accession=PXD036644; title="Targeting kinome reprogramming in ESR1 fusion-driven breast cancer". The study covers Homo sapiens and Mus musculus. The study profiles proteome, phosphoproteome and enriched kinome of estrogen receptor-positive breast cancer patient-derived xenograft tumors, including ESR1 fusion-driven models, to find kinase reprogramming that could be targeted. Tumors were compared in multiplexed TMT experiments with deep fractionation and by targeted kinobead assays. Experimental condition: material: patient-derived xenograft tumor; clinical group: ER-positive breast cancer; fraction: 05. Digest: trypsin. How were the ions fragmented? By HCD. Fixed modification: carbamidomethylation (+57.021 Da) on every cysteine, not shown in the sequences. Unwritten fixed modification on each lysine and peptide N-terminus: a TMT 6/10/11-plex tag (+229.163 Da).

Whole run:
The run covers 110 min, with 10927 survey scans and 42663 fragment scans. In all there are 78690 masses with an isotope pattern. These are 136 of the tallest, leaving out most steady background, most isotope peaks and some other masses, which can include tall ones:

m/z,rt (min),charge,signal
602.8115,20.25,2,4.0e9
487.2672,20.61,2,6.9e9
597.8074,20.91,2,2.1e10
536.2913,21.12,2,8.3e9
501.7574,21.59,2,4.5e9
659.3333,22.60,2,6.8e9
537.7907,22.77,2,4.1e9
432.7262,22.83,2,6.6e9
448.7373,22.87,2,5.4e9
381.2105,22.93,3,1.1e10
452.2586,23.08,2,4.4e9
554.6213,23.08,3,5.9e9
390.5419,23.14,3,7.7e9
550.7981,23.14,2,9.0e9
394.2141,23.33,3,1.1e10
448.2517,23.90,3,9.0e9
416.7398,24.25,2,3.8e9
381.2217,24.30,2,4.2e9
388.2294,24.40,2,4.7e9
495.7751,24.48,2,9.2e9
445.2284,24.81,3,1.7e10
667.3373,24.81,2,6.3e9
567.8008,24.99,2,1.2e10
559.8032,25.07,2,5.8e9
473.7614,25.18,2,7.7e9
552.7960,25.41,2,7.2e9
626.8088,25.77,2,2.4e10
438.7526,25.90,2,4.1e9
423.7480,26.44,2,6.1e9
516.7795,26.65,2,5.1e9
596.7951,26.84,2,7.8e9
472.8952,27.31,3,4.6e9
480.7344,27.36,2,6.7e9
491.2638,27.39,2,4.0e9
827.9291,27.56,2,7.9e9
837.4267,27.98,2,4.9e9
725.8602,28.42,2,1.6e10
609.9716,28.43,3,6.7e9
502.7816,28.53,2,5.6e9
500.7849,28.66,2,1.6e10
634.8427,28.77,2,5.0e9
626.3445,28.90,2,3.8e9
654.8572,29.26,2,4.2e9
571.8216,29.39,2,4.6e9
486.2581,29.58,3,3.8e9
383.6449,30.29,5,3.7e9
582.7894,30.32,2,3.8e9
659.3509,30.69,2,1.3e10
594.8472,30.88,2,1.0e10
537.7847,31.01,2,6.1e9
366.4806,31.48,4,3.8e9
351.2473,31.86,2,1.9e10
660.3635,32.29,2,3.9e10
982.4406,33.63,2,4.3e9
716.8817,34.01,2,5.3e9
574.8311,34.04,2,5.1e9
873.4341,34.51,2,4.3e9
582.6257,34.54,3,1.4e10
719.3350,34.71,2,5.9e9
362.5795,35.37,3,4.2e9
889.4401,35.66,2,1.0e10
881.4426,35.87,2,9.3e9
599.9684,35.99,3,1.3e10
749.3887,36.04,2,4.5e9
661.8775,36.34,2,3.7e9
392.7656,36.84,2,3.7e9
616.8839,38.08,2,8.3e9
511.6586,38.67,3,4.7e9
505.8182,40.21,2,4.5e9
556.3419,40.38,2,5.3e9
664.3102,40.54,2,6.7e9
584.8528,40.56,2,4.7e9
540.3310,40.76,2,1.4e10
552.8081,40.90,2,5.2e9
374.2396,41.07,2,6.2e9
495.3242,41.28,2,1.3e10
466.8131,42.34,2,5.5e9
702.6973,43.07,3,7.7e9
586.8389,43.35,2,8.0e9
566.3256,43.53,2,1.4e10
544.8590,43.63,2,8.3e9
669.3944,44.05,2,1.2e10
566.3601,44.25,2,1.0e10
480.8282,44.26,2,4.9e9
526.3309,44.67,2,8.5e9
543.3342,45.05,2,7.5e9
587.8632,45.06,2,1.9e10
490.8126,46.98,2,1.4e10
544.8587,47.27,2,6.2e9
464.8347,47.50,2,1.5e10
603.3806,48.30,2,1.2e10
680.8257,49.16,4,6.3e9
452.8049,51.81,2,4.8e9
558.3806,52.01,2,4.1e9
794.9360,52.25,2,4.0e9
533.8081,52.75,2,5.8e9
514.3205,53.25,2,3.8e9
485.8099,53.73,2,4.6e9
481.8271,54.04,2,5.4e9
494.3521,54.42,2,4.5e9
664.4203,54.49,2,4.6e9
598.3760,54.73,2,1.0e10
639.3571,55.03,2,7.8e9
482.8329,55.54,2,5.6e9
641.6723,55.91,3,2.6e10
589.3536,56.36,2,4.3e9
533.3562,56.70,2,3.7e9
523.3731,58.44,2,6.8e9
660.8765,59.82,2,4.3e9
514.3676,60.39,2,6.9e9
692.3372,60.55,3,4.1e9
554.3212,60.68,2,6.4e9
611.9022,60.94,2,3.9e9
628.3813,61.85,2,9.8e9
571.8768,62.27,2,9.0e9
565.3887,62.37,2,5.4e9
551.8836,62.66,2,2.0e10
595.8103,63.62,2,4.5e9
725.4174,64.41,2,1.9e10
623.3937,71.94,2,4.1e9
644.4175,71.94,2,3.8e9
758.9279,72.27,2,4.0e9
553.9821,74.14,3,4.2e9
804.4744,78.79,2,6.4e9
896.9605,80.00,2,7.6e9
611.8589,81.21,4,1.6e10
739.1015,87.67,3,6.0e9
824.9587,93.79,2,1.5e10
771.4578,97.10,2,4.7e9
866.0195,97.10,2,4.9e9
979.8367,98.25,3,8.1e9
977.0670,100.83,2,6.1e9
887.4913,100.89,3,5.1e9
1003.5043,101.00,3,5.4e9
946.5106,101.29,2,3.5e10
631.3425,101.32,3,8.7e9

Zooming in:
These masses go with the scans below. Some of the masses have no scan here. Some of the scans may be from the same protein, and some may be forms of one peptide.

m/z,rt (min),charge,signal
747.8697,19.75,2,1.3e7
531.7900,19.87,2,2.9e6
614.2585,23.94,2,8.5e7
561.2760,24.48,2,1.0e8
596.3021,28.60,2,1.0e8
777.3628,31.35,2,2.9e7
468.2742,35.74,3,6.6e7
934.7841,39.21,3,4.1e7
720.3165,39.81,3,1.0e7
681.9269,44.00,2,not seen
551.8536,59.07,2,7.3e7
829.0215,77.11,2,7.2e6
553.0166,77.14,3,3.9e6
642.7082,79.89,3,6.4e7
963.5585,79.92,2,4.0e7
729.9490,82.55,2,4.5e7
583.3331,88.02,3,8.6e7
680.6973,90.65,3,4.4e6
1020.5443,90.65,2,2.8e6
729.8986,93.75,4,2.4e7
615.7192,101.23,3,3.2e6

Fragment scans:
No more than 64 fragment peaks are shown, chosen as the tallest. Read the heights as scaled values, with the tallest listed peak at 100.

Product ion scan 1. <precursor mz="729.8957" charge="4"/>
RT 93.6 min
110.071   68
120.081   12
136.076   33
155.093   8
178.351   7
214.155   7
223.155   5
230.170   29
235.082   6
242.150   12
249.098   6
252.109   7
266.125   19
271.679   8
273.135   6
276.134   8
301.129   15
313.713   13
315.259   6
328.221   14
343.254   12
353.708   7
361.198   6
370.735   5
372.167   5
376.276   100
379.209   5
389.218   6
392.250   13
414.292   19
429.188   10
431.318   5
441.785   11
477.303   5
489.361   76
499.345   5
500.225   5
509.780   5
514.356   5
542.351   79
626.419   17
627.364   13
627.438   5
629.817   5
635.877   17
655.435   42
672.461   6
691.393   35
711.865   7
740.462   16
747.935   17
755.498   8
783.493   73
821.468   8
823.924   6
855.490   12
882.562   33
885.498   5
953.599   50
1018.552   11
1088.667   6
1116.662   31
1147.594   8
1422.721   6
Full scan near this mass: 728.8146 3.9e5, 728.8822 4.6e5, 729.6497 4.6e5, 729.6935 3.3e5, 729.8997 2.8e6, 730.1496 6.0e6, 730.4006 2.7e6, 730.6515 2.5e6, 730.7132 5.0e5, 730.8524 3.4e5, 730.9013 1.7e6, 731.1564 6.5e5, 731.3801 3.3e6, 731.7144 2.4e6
ID: LAQLQVAYHQLFQEYDNHIK
Assignment confidence: 99%
Not ruled out: -
Matched peaks: 376.276: y1, 542.351: b3, 489.361: y2, 783.493: b5, 110.071: immonium H, 953.599: b7, 655.435: b4, 691.393: b10^2, 136.076: immonium Y, 882.562: b6, 1116.662: b8, 230.170: intact tag, 414.292: b2, 266.125: internal HQ, 626.419: y3, 747.935: b11^2, 740.462: y4, 301.129: internal YH, 627.364: b9^2, 313.713: y3^2, 343.254: b1, 120.081: immonium F, 855.490: y5, 242.150: internal QL, 1018.552: y6, 429.188: internal YHQ, 1147.594: y7, 821.468: b12^2, 276.134: internal FQ, 755.498: a5, 252.109: internal NH, 711.865: y9^2, 214.155: internal QL-CO, 1088.667: a8, 1422.721: y9, 315.259: a1, 273.135: internal YH-CO, 389.218: internal QLF, 823.924: y11-NH3^2, 379.209: internal HQL, 372.167: internal AYH, 885.498: b13^2, 509.780: y6^2, 514.356: a3, 500.225: internal AYHQ, 627.438: a4, 370.735: y4^2, 629.817: y8-NH3^2

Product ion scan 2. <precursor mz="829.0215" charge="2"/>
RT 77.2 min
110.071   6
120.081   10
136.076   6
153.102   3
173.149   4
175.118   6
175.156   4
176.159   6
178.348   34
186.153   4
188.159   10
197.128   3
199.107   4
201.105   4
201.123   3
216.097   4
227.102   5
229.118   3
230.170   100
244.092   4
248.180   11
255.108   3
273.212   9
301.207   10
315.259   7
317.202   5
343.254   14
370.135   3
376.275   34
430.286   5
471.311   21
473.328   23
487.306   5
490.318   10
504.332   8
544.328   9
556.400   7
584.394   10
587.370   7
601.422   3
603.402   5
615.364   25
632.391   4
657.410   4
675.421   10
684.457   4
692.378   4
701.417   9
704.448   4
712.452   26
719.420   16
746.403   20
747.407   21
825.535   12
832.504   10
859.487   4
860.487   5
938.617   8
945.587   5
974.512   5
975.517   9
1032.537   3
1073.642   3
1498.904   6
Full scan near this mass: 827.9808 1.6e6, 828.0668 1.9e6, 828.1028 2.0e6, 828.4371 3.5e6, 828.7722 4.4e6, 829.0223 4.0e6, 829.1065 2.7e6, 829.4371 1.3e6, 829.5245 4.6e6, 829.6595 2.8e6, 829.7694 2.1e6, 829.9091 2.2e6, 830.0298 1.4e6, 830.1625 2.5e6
ID: LQLQILSQQK
Assignment confidence: 99%
Not ruled out: -
Matched peaks: 230.170: intact tag, 376.275: y1, 712.452: b4, 615.364: y3-NH3, 471.311: b2, 719.420: y4, 343.254: b1, 825.535: b5, 584.394: b3, 832.504: y5, 701.417: y4-H2O, 938.617: b6, 504.332: y2, 315.259: a1, 556.400: a3, 945.587: y6, 487.306: y2-NH3, 632.391: y3, 684.457: a4, 1073.642: y7

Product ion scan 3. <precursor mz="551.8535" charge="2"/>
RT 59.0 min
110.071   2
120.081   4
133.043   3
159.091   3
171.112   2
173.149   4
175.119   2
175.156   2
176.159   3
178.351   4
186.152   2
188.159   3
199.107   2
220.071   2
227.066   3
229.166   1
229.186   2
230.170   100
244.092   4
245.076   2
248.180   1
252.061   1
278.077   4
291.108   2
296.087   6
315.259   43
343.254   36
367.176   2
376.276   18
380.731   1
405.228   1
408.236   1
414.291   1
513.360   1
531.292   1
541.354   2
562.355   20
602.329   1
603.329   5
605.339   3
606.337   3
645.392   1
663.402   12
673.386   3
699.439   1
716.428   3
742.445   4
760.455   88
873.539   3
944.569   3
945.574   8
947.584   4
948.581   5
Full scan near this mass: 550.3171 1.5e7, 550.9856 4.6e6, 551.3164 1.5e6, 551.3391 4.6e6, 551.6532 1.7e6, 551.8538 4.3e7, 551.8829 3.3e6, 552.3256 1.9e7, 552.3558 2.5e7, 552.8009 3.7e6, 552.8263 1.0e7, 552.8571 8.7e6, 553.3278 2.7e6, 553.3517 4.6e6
ID: no peptide assigned

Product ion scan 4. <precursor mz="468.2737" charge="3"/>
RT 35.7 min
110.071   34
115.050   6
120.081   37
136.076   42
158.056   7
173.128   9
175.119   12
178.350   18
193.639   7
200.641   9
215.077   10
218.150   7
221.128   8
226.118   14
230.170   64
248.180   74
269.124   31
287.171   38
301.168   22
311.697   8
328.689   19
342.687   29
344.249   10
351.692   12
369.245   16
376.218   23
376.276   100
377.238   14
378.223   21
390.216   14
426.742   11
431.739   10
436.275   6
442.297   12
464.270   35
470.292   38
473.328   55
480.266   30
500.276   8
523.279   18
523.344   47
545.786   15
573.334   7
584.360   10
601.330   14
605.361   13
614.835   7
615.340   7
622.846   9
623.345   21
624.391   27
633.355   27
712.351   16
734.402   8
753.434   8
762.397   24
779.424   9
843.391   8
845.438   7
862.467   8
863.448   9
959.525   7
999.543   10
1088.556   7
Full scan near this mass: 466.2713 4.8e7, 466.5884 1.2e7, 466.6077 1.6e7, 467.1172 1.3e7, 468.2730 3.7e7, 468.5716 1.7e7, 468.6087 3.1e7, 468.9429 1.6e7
ID: RTYETFK
Assignment confidence: 99%
Not ruled out: -
Matched peaks: 376.276: y1, 230.170: intact tag, 523.344: y2, 136.076: immonium Y, 470.292: b2-NH3, 120.081: immonium F, 633.355: b3-NH3, 624.391: y3, 762.397: b4-NH3, 390.216: b4^2, 431.739: b5-H2O^2, 999.543: y6-H2O, 863.448: b5-NH3, 779.424: b4, 862.467: b5-H2O, 500.276: y6-H2O^2, 753.434: y4, 193.639: b1^2

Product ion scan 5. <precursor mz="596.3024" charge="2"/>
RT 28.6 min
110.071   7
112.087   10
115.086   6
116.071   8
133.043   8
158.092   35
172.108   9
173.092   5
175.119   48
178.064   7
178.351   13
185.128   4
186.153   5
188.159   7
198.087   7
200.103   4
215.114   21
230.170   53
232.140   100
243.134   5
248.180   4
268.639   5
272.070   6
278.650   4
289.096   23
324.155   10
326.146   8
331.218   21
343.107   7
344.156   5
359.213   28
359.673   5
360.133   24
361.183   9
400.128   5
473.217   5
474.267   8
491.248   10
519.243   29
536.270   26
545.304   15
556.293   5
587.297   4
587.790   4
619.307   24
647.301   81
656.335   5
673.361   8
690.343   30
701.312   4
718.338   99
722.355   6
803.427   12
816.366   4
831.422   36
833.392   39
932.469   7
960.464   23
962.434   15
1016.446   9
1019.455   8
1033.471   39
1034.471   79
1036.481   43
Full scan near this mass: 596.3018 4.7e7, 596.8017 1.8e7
ID: ECQALEGR
Assignment confidence: 99%
Not ruled out: -
Matched peaks: 232.140: y2, 718.338: b4, 647.301: b3, 230.170: intact tag, 175.119: y1, 833.392: y7, 831.422: b5, 158.092: y1-NH3, 690.343: a4, 519.243: b2, 359.213: b1, 619.307: a3, 360.133: internal CQA, 289.096: internal CQ, 960.464: b6, 331.218: a1, 215.114: y2-NH3, 545.304: y5, 803.427: a5, 491.248: a2, 112.087: immonium R-NH3, 361.183: y3, 172.108: internal QA-CO, 133.043: immonium C(cam), 474.267: y4, 673.361: y6, 932.469: a6, 344.156: y3-NH3, 656.335: y6-NH3, 243.134: internal LE, 473.217: internal CQAL, 816.366: y7-NH3, 587.790: precursor-NH3^2, 587.297: precursor-H2O^2, 185.128: internal AL, 701.312: b4-NH3, 200.103: internal QA

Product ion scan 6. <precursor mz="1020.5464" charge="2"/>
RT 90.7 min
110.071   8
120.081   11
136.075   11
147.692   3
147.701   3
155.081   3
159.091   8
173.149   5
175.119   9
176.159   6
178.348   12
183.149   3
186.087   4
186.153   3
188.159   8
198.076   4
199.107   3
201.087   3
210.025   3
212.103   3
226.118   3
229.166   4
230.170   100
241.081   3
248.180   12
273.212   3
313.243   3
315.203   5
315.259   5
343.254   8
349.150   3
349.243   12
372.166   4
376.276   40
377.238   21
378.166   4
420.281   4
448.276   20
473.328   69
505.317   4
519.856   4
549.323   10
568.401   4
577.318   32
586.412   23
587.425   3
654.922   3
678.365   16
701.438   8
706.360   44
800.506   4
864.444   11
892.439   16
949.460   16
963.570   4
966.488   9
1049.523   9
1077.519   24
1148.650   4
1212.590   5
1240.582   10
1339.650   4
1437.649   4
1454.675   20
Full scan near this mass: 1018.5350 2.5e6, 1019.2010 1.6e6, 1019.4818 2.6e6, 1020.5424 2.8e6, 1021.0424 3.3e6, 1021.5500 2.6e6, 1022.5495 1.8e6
ID: FAEEWGQYVDLPK
Assignment confidence: 99%
Not ruled out: -
Matched peaks: 230.170: intact tag, 473.328: y2, 706.360: b4, 376.276: y1, 577.318: b3, 1077.519: b7, 586.412: y3, 377.238: b1, 1454.675: b10, 448.276: b2, 949.460: b6, 892.439: b5, 678.365: a4, 349.243: a1, 120.081: immonium F, 136.075: immonium Y, 864.444: a5, 1240.582: b8, 549.323: a3, 1049.523: a7, 701.438: y4, 159.091: immonium W, 1212.590: a8, 420.281: a2, 186.087: internal GQ, 372.166: internal WGQ, 378.166: internal YVD, 1339.650: b9, 800.506: y5, 963.570: y6, 1148.650: y8, 1437.649: b10-NH3, 568.401: y3-H2O, 349.150: internal GQY, 201.087: internal AE

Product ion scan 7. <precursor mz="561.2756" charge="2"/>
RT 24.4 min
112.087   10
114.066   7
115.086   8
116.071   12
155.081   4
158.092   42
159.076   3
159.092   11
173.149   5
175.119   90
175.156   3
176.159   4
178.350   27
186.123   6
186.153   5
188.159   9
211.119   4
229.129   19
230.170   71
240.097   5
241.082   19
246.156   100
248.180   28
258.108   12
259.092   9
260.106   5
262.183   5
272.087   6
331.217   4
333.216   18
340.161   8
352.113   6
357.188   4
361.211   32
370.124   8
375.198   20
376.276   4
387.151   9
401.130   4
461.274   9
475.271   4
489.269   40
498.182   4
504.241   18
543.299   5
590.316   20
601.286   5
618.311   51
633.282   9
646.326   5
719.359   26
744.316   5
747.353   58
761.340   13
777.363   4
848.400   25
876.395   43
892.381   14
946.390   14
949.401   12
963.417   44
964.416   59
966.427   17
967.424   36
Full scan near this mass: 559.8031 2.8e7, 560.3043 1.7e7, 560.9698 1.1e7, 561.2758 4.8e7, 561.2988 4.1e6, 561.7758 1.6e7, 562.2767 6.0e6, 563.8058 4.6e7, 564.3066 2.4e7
ID: MQEEEAR
Assignment confidence: 99%
Not ruled out: -
Matched peaks: 246.156: y2, 175.119: y1, 230.170: intact tag, 747.353: b4, 618.311: b3, 876.395: b5, 158.092: y1-NH3, 489.269: b2, 361.211: b1, 719.359: a4, 848.400: a5, 590.316: a3, 375.198: y3, 229.129: y2-NH3, 241.082: internal EE-H2O, 504.241: y4, 333.216: a1, 761.340: y6, 258.108: internal QE, 112.087: immonium R-NH3, 387.151: internal QEE, 259.092: internal EE, 461.274: a2, 633.282: y5, 744.316: y6-NH3, 240.097: internal QE-H2O, 601.286: b3-NH3, 357.188: y3-H2O

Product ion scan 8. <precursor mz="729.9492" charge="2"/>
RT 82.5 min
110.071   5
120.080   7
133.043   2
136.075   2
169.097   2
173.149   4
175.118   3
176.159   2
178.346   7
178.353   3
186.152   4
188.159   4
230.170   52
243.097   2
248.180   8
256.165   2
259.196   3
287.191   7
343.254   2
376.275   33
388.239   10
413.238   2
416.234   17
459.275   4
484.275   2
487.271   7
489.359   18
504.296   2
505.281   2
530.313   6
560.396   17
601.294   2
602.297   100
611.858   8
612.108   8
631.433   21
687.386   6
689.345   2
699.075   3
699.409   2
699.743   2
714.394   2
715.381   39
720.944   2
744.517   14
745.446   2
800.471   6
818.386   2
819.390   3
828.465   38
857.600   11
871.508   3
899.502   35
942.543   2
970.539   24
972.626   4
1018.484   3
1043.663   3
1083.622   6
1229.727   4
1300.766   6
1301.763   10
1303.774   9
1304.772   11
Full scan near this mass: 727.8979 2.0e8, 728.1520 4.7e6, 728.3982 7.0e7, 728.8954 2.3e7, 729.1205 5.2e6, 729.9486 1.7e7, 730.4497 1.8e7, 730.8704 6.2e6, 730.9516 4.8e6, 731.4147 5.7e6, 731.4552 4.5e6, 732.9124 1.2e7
ID: GEADILAALK
Assignment confidence: 99%
Not ruled out: -
Matched peaks: 602.297: b4, 230.170: intact tag, 715.381: b5, 828.465: b6, 899.502: b7, 376.275: y1, 970.539: b8, 631.433: y4, 489.359: y2, 416.234: b2, 560.396: y3, 744.517: y5, 857.600: y6, 388.239: a2, 487.271: b3, 287.191: b1, 1083.622: b9, 800.471: a6, 687.386: a5, 972.626: y7, 459.275: a3, 1043.663: y8, 871.508: a7, 259.196: a1, 942.543: a8, 720.944: precursor-H2O^2, 413.238: internal ADIL, 256.165: internal LAA

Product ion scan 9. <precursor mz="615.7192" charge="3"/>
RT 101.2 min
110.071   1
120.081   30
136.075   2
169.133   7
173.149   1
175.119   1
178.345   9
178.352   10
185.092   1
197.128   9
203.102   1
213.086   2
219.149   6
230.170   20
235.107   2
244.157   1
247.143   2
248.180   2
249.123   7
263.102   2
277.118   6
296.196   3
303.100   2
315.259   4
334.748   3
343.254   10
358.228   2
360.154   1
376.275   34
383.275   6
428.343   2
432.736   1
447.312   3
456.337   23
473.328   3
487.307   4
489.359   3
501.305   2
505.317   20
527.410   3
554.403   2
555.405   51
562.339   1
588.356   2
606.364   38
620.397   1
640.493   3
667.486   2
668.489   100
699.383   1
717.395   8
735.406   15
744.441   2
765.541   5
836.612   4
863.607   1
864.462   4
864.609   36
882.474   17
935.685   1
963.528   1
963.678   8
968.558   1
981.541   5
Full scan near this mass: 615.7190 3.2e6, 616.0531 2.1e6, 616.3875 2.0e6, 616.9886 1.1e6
ID: ILVLPVVFETEK
Assignment confidence: 99%
Not ruled out: -
Matched peaks: 668.489: b4, 555.405: b3, 606.364: y3, 864.609: b6, 376.275: y1, 120.081: immonium F, 456.337: b2, 230.170: intact tag, 505.317: y2, 882.474: y5, 735.406: y4, 343.254: b1, 197.128: internal PV, 717.395: y4-H2O, 963.678: b7, 249.123: internal FE-CO, 169.133: internal PV-CO, 277.118: internal FE, 219.149: internal VF-CO, 981.541: y6, 765.541: b5, 836.612: a6, 315.259: a1, 864.462: y5-H2O, 487.307: y2-H2O, 527.410: a3, 640.493: a4, 296.196: internal PVV, 247.143: internal VF, 588.356: y3-H2O, 428.343: a2, 244.157: y2-H2O^2, 432.736: y5-H2O^2, 935.685: a7, 963.528: y6-H2O

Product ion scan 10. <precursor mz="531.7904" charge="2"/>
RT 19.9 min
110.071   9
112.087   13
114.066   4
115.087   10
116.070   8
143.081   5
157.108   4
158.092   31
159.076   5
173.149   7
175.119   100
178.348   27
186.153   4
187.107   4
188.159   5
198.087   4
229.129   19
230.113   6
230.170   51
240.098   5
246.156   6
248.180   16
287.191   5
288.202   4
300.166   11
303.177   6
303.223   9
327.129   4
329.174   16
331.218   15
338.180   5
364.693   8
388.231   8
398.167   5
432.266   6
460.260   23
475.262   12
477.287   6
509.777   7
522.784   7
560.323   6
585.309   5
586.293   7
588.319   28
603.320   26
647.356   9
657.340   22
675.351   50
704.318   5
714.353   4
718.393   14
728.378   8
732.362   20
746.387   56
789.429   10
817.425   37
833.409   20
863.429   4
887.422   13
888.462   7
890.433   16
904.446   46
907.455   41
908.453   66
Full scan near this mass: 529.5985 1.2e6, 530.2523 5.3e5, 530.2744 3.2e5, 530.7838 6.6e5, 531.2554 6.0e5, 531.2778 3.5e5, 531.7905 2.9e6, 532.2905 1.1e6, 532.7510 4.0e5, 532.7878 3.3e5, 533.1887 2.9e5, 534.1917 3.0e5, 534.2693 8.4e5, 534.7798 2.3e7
ID: TEQSAAAR
Assignment confidence: 99%
Not ruled out: -
Matched peaks: 175.119: y1, 746.387: b5, 230.170: intact tag, 675.351: b4, 817.425: b6, 158.092: y1-NH3, 588.319: b3, 603.320: y6, 460.260: b2, 657.340: b4-H2O, 732.362: y7, 229.129: y2-NH3, 331.218: b1, 718.393: a5, 112.087: immonium R-NH3, 475.262: y5, 300.166: y3-NH3, 789.429: a6, 115.087: internal AA-CO, 647.356: a4, 303.223: a1, 728.378: b5-H2O, 388.231: y4, 522.784: precursor-H2O^2, 888.462: b7, 586.293: y6-NH3, 246.156: y2, 560.323: a3, 432.266: a2, 230.113: internal SAA, 585.309: y6-H2O, 143.081: internal AA, 159.076: internal SA, 714.353: y7-H2O, 157.108: y1-H2O

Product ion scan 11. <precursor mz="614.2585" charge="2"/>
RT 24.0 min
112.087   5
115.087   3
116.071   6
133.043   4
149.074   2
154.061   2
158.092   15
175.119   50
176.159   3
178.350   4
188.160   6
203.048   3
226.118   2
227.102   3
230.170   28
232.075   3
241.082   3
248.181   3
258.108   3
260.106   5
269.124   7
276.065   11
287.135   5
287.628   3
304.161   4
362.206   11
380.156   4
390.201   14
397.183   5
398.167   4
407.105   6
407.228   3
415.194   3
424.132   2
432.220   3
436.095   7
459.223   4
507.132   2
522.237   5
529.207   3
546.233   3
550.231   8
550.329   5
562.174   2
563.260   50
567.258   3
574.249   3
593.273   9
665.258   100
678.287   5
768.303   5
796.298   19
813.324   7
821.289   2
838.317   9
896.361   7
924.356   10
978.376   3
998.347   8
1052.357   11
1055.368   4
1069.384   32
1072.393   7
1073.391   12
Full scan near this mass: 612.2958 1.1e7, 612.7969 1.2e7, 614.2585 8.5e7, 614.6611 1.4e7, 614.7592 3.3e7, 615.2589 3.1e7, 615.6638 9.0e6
ID: CCDMQER
Assignment confidence: 99%
Not ruled out: -
Matched peaks: 665.258: b3, 563.260: y4, 175.119: y1, 230.170: intact tag, 796.298: b4, 158.092: y1-NH3, 390.201: b1, 362.206: a1, 276.065: internal CD, 924.356: b5, 838.317: y6, 550.231: b2, 896.361: a5, 407.105: internal CDM, 522.237: a2, 768.303: a4, 260.106: internal MQ, 287.135: y2-NH3, 678.287: y5, 112.087: immonium R-NH3, 304.161: y2, 133.043: immonium C(cam), 432.220: y3, 415.194: y3-NH3, 546.233: y4-NH3, 258.108: internal QE, 821.289: y6-NH3

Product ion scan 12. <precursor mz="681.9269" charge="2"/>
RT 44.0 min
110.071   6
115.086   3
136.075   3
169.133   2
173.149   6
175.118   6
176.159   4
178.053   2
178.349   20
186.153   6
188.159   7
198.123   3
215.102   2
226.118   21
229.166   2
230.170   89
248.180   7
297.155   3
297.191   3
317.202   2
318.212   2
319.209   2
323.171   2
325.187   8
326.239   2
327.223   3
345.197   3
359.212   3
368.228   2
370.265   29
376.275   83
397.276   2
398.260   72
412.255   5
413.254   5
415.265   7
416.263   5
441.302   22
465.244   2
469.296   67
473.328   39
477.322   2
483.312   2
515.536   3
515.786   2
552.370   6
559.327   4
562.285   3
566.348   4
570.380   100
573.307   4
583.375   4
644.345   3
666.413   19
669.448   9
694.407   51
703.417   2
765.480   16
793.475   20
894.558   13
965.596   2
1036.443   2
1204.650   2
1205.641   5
ID: PAAPQVPPK
Assignment confidence: 99%
Not ruled out: -
Matched peaks: 570.380: y3, 230.170: intact tag, 376.275: y1, 398.260: b2, 469.296: b3, 694.407: b5, 473.328: y2, 370.265: a2, 441.302: a3, 226.118: internal PQ, 793.475: b6, 666.413: a5, 765.480: a6, 894.558: y6, 669.448: y4, 325.187: internal PQV, 552.370: y3-H2O, 566.348: b4, 327.223: b1, 297.155: internal APQ, 198.123: internal PQ-CO, 965.596: y7

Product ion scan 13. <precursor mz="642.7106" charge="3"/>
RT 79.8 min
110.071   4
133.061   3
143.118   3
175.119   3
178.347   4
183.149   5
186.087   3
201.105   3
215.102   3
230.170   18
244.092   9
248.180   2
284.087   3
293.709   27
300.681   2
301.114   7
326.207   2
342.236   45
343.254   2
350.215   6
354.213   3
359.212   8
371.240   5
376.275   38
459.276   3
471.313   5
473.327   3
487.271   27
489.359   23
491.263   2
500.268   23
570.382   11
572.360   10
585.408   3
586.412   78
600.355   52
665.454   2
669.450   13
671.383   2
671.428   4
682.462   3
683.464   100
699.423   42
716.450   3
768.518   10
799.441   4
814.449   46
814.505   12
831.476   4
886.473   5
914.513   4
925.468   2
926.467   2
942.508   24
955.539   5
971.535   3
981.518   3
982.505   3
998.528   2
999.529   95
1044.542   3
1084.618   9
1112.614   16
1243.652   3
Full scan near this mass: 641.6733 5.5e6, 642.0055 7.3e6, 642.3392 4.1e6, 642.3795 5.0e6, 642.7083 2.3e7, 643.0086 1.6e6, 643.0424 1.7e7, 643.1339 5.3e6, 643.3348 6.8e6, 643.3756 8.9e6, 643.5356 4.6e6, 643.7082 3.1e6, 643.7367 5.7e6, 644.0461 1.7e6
ID: EQLVDQGIMPPLK
Assignment confidence: 99%
Not ruled out: -
Matched peaks: 683.464: y4, 999.529: b7, 586.412: y3, 600.355: b3, 814.449: b5, 342.236: y4^2, 699.423: b4, 376.275: y1, 293.709: y3^2, 487.271: b2, 942.508: b6, 489.359: y2, 230.170: intact tag, 1112.614: b8, 814.505: y5, 572.360: a3, 1084.618: a8, 244.092: internal DQ, 359.212: b1, 301.114: internal DQG, 671.428: a4, 914.513: a6, 1243.652: b9, 982.505: b7-NH3, 971.535: a7, 215.102: internal VD, 186.087: internal QG, 981.518: b7-H2O, 459.276: a2, 665.454: y4-H2O

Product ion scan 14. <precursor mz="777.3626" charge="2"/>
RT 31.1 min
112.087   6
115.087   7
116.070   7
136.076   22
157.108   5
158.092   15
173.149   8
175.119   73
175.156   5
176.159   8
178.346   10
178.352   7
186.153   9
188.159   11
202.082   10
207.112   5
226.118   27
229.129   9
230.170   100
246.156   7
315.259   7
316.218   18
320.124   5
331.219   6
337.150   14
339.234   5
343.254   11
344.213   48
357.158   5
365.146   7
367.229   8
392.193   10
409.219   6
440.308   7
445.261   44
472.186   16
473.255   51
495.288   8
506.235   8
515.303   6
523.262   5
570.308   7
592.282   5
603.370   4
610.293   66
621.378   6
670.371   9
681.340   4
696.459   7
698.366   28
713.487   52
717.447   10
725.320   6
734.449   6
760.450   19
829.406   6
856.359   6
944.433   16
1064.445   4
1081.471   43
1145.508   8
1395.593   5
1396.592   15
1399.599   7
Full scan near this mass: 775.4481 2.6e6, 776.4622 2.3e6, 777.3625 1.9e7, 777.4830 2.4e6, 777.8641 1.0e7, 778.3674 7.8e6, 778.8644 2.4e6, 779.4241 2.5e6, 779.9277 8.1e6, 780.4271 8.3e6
ID: NEPQMDSNYAR
Assignment confidence: 99%
Not ruled out: -
Matched peaks: 230.170: intact tag, 175.119: y1, 610.293: y5, 473.255: b2, 344.213: b1, 445.261: a2, 1081.471: y9, 698.366: b4, 226.118: internal PQ, 136.076: immonium Y, 316.218: a1, 944.433: b6, 472.186: internal PQMD, 158.092: y1-NH3, 202.082: internal SN, 392.193: y3-NH3, 670.371: a4, 229.129: y2-NH3, 1145.508: b8, 506.235: y4-NH3, 570.308: b3, 246.156: y2, 365.146: internal SNY, 409.219: y3, 725.320: y6, 112.087: immonium R-NH3, 829.406: b5, 856.359: y7, 357.158: internal PQM, 592.282: y5-H2O, 523.262: y4, 157.108: y1-H2O, 1064.445: y9-NH3, 681.340: b4-NH3

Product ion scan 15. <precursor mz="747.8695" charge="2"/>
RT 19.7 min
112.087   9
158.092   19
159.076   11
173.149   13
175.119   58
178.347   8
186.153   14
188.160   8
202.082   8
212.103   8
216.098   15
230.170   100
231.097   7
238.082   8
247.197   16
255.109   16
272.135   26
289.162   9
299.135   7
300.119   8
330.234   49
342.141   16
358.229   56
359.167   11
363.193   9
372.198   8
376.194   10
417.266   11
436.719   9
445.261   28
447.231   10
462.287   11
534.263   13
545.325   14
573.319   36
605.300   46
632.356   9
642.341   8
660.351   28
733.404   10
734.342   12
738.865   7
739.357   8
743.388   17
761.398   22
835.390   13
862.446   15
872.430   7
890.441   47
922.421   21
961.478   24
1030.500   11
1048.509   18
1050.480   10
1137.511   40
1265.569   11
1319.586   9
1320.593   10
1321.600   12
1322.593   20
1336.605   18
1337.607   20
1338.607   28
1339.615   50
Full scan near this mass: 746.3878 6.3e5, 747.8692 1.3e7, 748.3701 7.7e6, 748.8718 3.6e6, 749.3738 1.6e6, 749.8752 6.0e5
ID: QSQSTEASASNR
Assignment confidence: 99%
Not ruled out: -
Matched peaks: 230.170: intact tag, 175.119: y1, 358.229: b1, 330.234: a1, 890.441: b6, 605.300: y6, 1137.511: y11, 573.319: b3, 445.261: b2, 660.351: b4, 272.135: y2-NH3, 961.478: b7, 761.398: b5, 922.421: y9, 158.092: y1-NH3, 1048.509: b8, 743.388: b5-H2O, 862.446: a6, 216.098: internal SQ, 545.325: a3, 534.263: y5, 835.390: y8, 734.342: y7, 359.167: y3-NH3, 159.076: internal AS, 1030.500: b8-H2O, 417.266: a2, 1050.480: y10, 376.194: y3, 447.231: y4, 733.404: a5, 289.162: y2, 632.356: a4, 112.087: immonium R-NH3, 202.082: internal SN, 642.341: b4-H2O, 739.357: precursor-NH3^2, 738.865: precursor-H2O^2, 872.430: b6-H2O, 231.097: internal TE

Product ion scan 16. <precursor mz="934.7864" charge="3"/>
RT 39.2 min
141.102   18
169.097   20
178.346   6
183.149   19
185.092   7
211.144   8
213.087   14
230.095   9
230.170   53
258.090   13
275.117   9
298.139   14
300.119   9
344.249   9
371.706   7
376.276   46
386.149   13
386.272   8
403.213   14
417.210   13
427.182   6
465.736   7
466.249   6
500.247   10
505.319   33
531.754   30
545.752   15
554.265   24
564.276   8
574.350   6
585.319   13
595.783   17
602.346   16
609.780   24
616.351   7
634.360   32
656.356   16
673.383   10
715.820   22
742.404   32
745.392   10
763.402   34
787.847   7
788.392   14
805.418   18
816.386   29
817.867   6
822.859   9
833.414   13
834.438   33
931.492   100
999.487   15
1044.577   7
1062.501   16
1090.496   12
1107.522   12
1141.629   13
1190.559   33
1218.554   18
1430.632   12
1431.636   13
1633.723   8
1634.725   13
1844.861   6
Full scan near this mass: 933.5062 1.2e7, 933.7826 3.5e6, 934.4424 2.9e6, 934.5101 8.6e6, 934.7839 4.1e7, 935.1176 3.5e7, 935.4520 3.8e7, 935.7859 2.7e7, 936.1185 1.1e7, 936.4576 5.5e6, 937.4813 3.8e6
ID: RSEACPCQPDSGSPLPAEEEK
Assignment confidence: 99%
Not ruled out: -
Matched peaks: 931.492: y6, 230.170: intact tag, 376.276: y1, 763.402: y4, 505.319: y2, 834.438: y5, 1190.559: a8, 634.360: y3, 816.386: b5-NH3, 609.780: b8^2, 715.820: b10^2, 169.097: internal PA, 183.149: internal PL-CO, 805.418: a5, 141.102: internal PA-CO, 1218.554: b8, 602.346: b3, 1062.501: a7, 656.356: b4-NH3, 545.752: b7^2, 298.139: internal PAE, 213.087: internal PD, 258.090: internal CP, 417.210: b5^2, 833.414: b5, 585.319: b3-NH3, 1141.629: y8, 386.149: internal PCQ, 1431.636: b10 M+1, 1090.496: b7, 1430.632: b10, 745.392: y4-H2O, 673.383: b4, 230.095: internal CP-CO, 300.119: internal PDS, 386.272: b1, 211.144: internal PL, 616.351: y3-H2O, 787.847: b12^2, 465.736: b6^2, 1044.577: y7, 185.092: internal SP, 466.249: y6^2, 427.182: internal PAEE, 574.350: a3

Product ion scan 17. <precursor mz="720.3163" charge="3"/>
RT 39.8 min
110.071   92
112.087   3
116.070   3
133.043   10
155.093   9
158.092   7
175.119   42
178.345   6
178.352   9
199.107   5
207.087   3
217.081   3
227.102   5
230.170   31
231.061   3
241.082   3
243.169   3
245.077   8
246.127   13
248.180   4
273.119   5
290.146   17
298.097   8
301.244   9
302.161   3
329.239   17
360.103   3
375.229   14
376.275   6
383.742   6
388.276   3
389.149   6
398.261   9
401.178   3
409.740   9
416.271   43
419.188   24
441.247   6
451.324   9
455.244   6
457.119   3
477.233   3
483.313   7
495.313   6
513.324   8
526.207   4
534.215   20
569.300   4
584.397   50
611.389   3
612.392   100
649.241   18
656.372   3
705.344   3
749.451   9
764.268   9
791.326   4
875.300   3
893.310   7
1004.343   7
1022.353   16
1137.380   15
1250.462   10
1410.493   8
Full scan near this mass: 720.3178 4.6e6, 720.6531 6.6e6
ID: VSPVHCLDEEDDDEDR
Assignment confidence: 99%
Not ruled out: -
Matched peaks: 612.392: b4, 110.071: immonium H, 584.397: a4, 416.271: b2, 175.119: y1, 230.170: intact tag, 419.188: y3, 534.215: y4, 649.241: y5, 329.239: b1, 290.146: y2, 1022.353: y8, 1137.380: y9, 375.229: b5^2, 133.043: immonium C(cam), 1250.462: y10, 749.451: b5, 301.244: a1, 398.261: b2-H2O, 764.268: y6, 298.097: internal HC, 1410.493: y11, 245.077: internal DE, 513.324: b3, 893.310: y7, 1004.343: y8-H2O, 158.092: y1-NH3, 495.313: b3-H2O, 389.149: internal CLD, 455.244: b6^2, 273.119: y2-NH3, 526.207: internal HCLD, 569.300: b8^2, 401.178: y3-H2O, 388.276: a2, 360.103: internal EDD, 217.081: internal DE-CO, 231.061: internal DD, 875.300: y7-H2O, 112.087: immonium R-NH3

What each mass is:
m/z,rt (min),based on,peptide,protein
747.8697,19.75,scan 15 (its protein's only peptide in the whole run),QSQSTEASASNR,RNF115 (rests on one peptide)
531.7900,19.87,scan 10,TEQSAAAR,MVB12B
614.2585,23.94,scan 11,CCDMQER,ISOC1
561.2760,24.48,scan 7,MQEEEAR,SCRIB
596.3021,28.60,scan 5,ECQALEGR,IKBKG
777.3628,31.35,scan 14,NEPQMDSNYAR,MRTFB
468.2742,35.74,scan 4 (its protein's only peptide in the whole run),RTYETFK,RELA (rests on one peptide)
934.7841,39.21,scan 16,RSEACPCQPDSGSPLPAEEEK,SCRIB
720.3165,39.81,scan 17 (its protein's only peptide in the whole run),VSPVHCLDEEDDDEDR,Col18a1 (rests on one peptide)
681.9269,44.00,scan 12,PAAPQVPPK,CD2AP
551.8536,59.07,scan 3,unknown,-
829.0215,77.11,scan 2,LQLQILSQQK,MRTFB
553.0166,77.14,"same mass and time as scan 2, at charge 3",LQLQILSQQK,MRTFB
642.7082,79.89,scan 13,EQLVDQGIMPPLK,MRTFB
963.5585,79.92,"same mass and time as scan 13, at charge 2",EQLVDQGIMPPLK,MRTFB
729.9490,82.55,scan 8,GEADILAALK,TRIM26
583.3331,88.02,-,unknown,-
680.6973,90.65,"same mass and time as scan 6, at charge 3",FAEEWGQYVDLPK,ISOC1
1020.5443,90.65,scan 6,FAEEWGQYVDLPK,ISOC1
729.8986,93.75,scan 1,LAQLQVAYHQLFQEYDNHIK,IKBKG
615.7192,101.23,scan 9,ILVLPVVFETEK,TOMM22

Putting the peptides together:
- Scans 1 and 5: 2 peptides of NF-kappa-B essential modulator (IKBKG, Q9Y6K9). These scans cover residues 166-173 and 227-246 of its 419 residues.
- Scans 2, 13 and 14: 3 peptides of Myocardin-related transcription factor B (MRTFB, Q9ULH7). These scans cover residues 53-65, 307-317 and 326-335 of its 1088 residues.
- Scans 6 and 11: 2 peptides of Isochorismatase domain-containing protein 1 (ISOC1, Q96CN7). These scans cover residues 73-85 and 119-125 of its 298 residues.
- Scans 7 and 16: 2 peptides of Protein scribble homolog (SCRIB, Q14160). These scans cover residues 492-512 and 1388-1394 of its 1655 residues.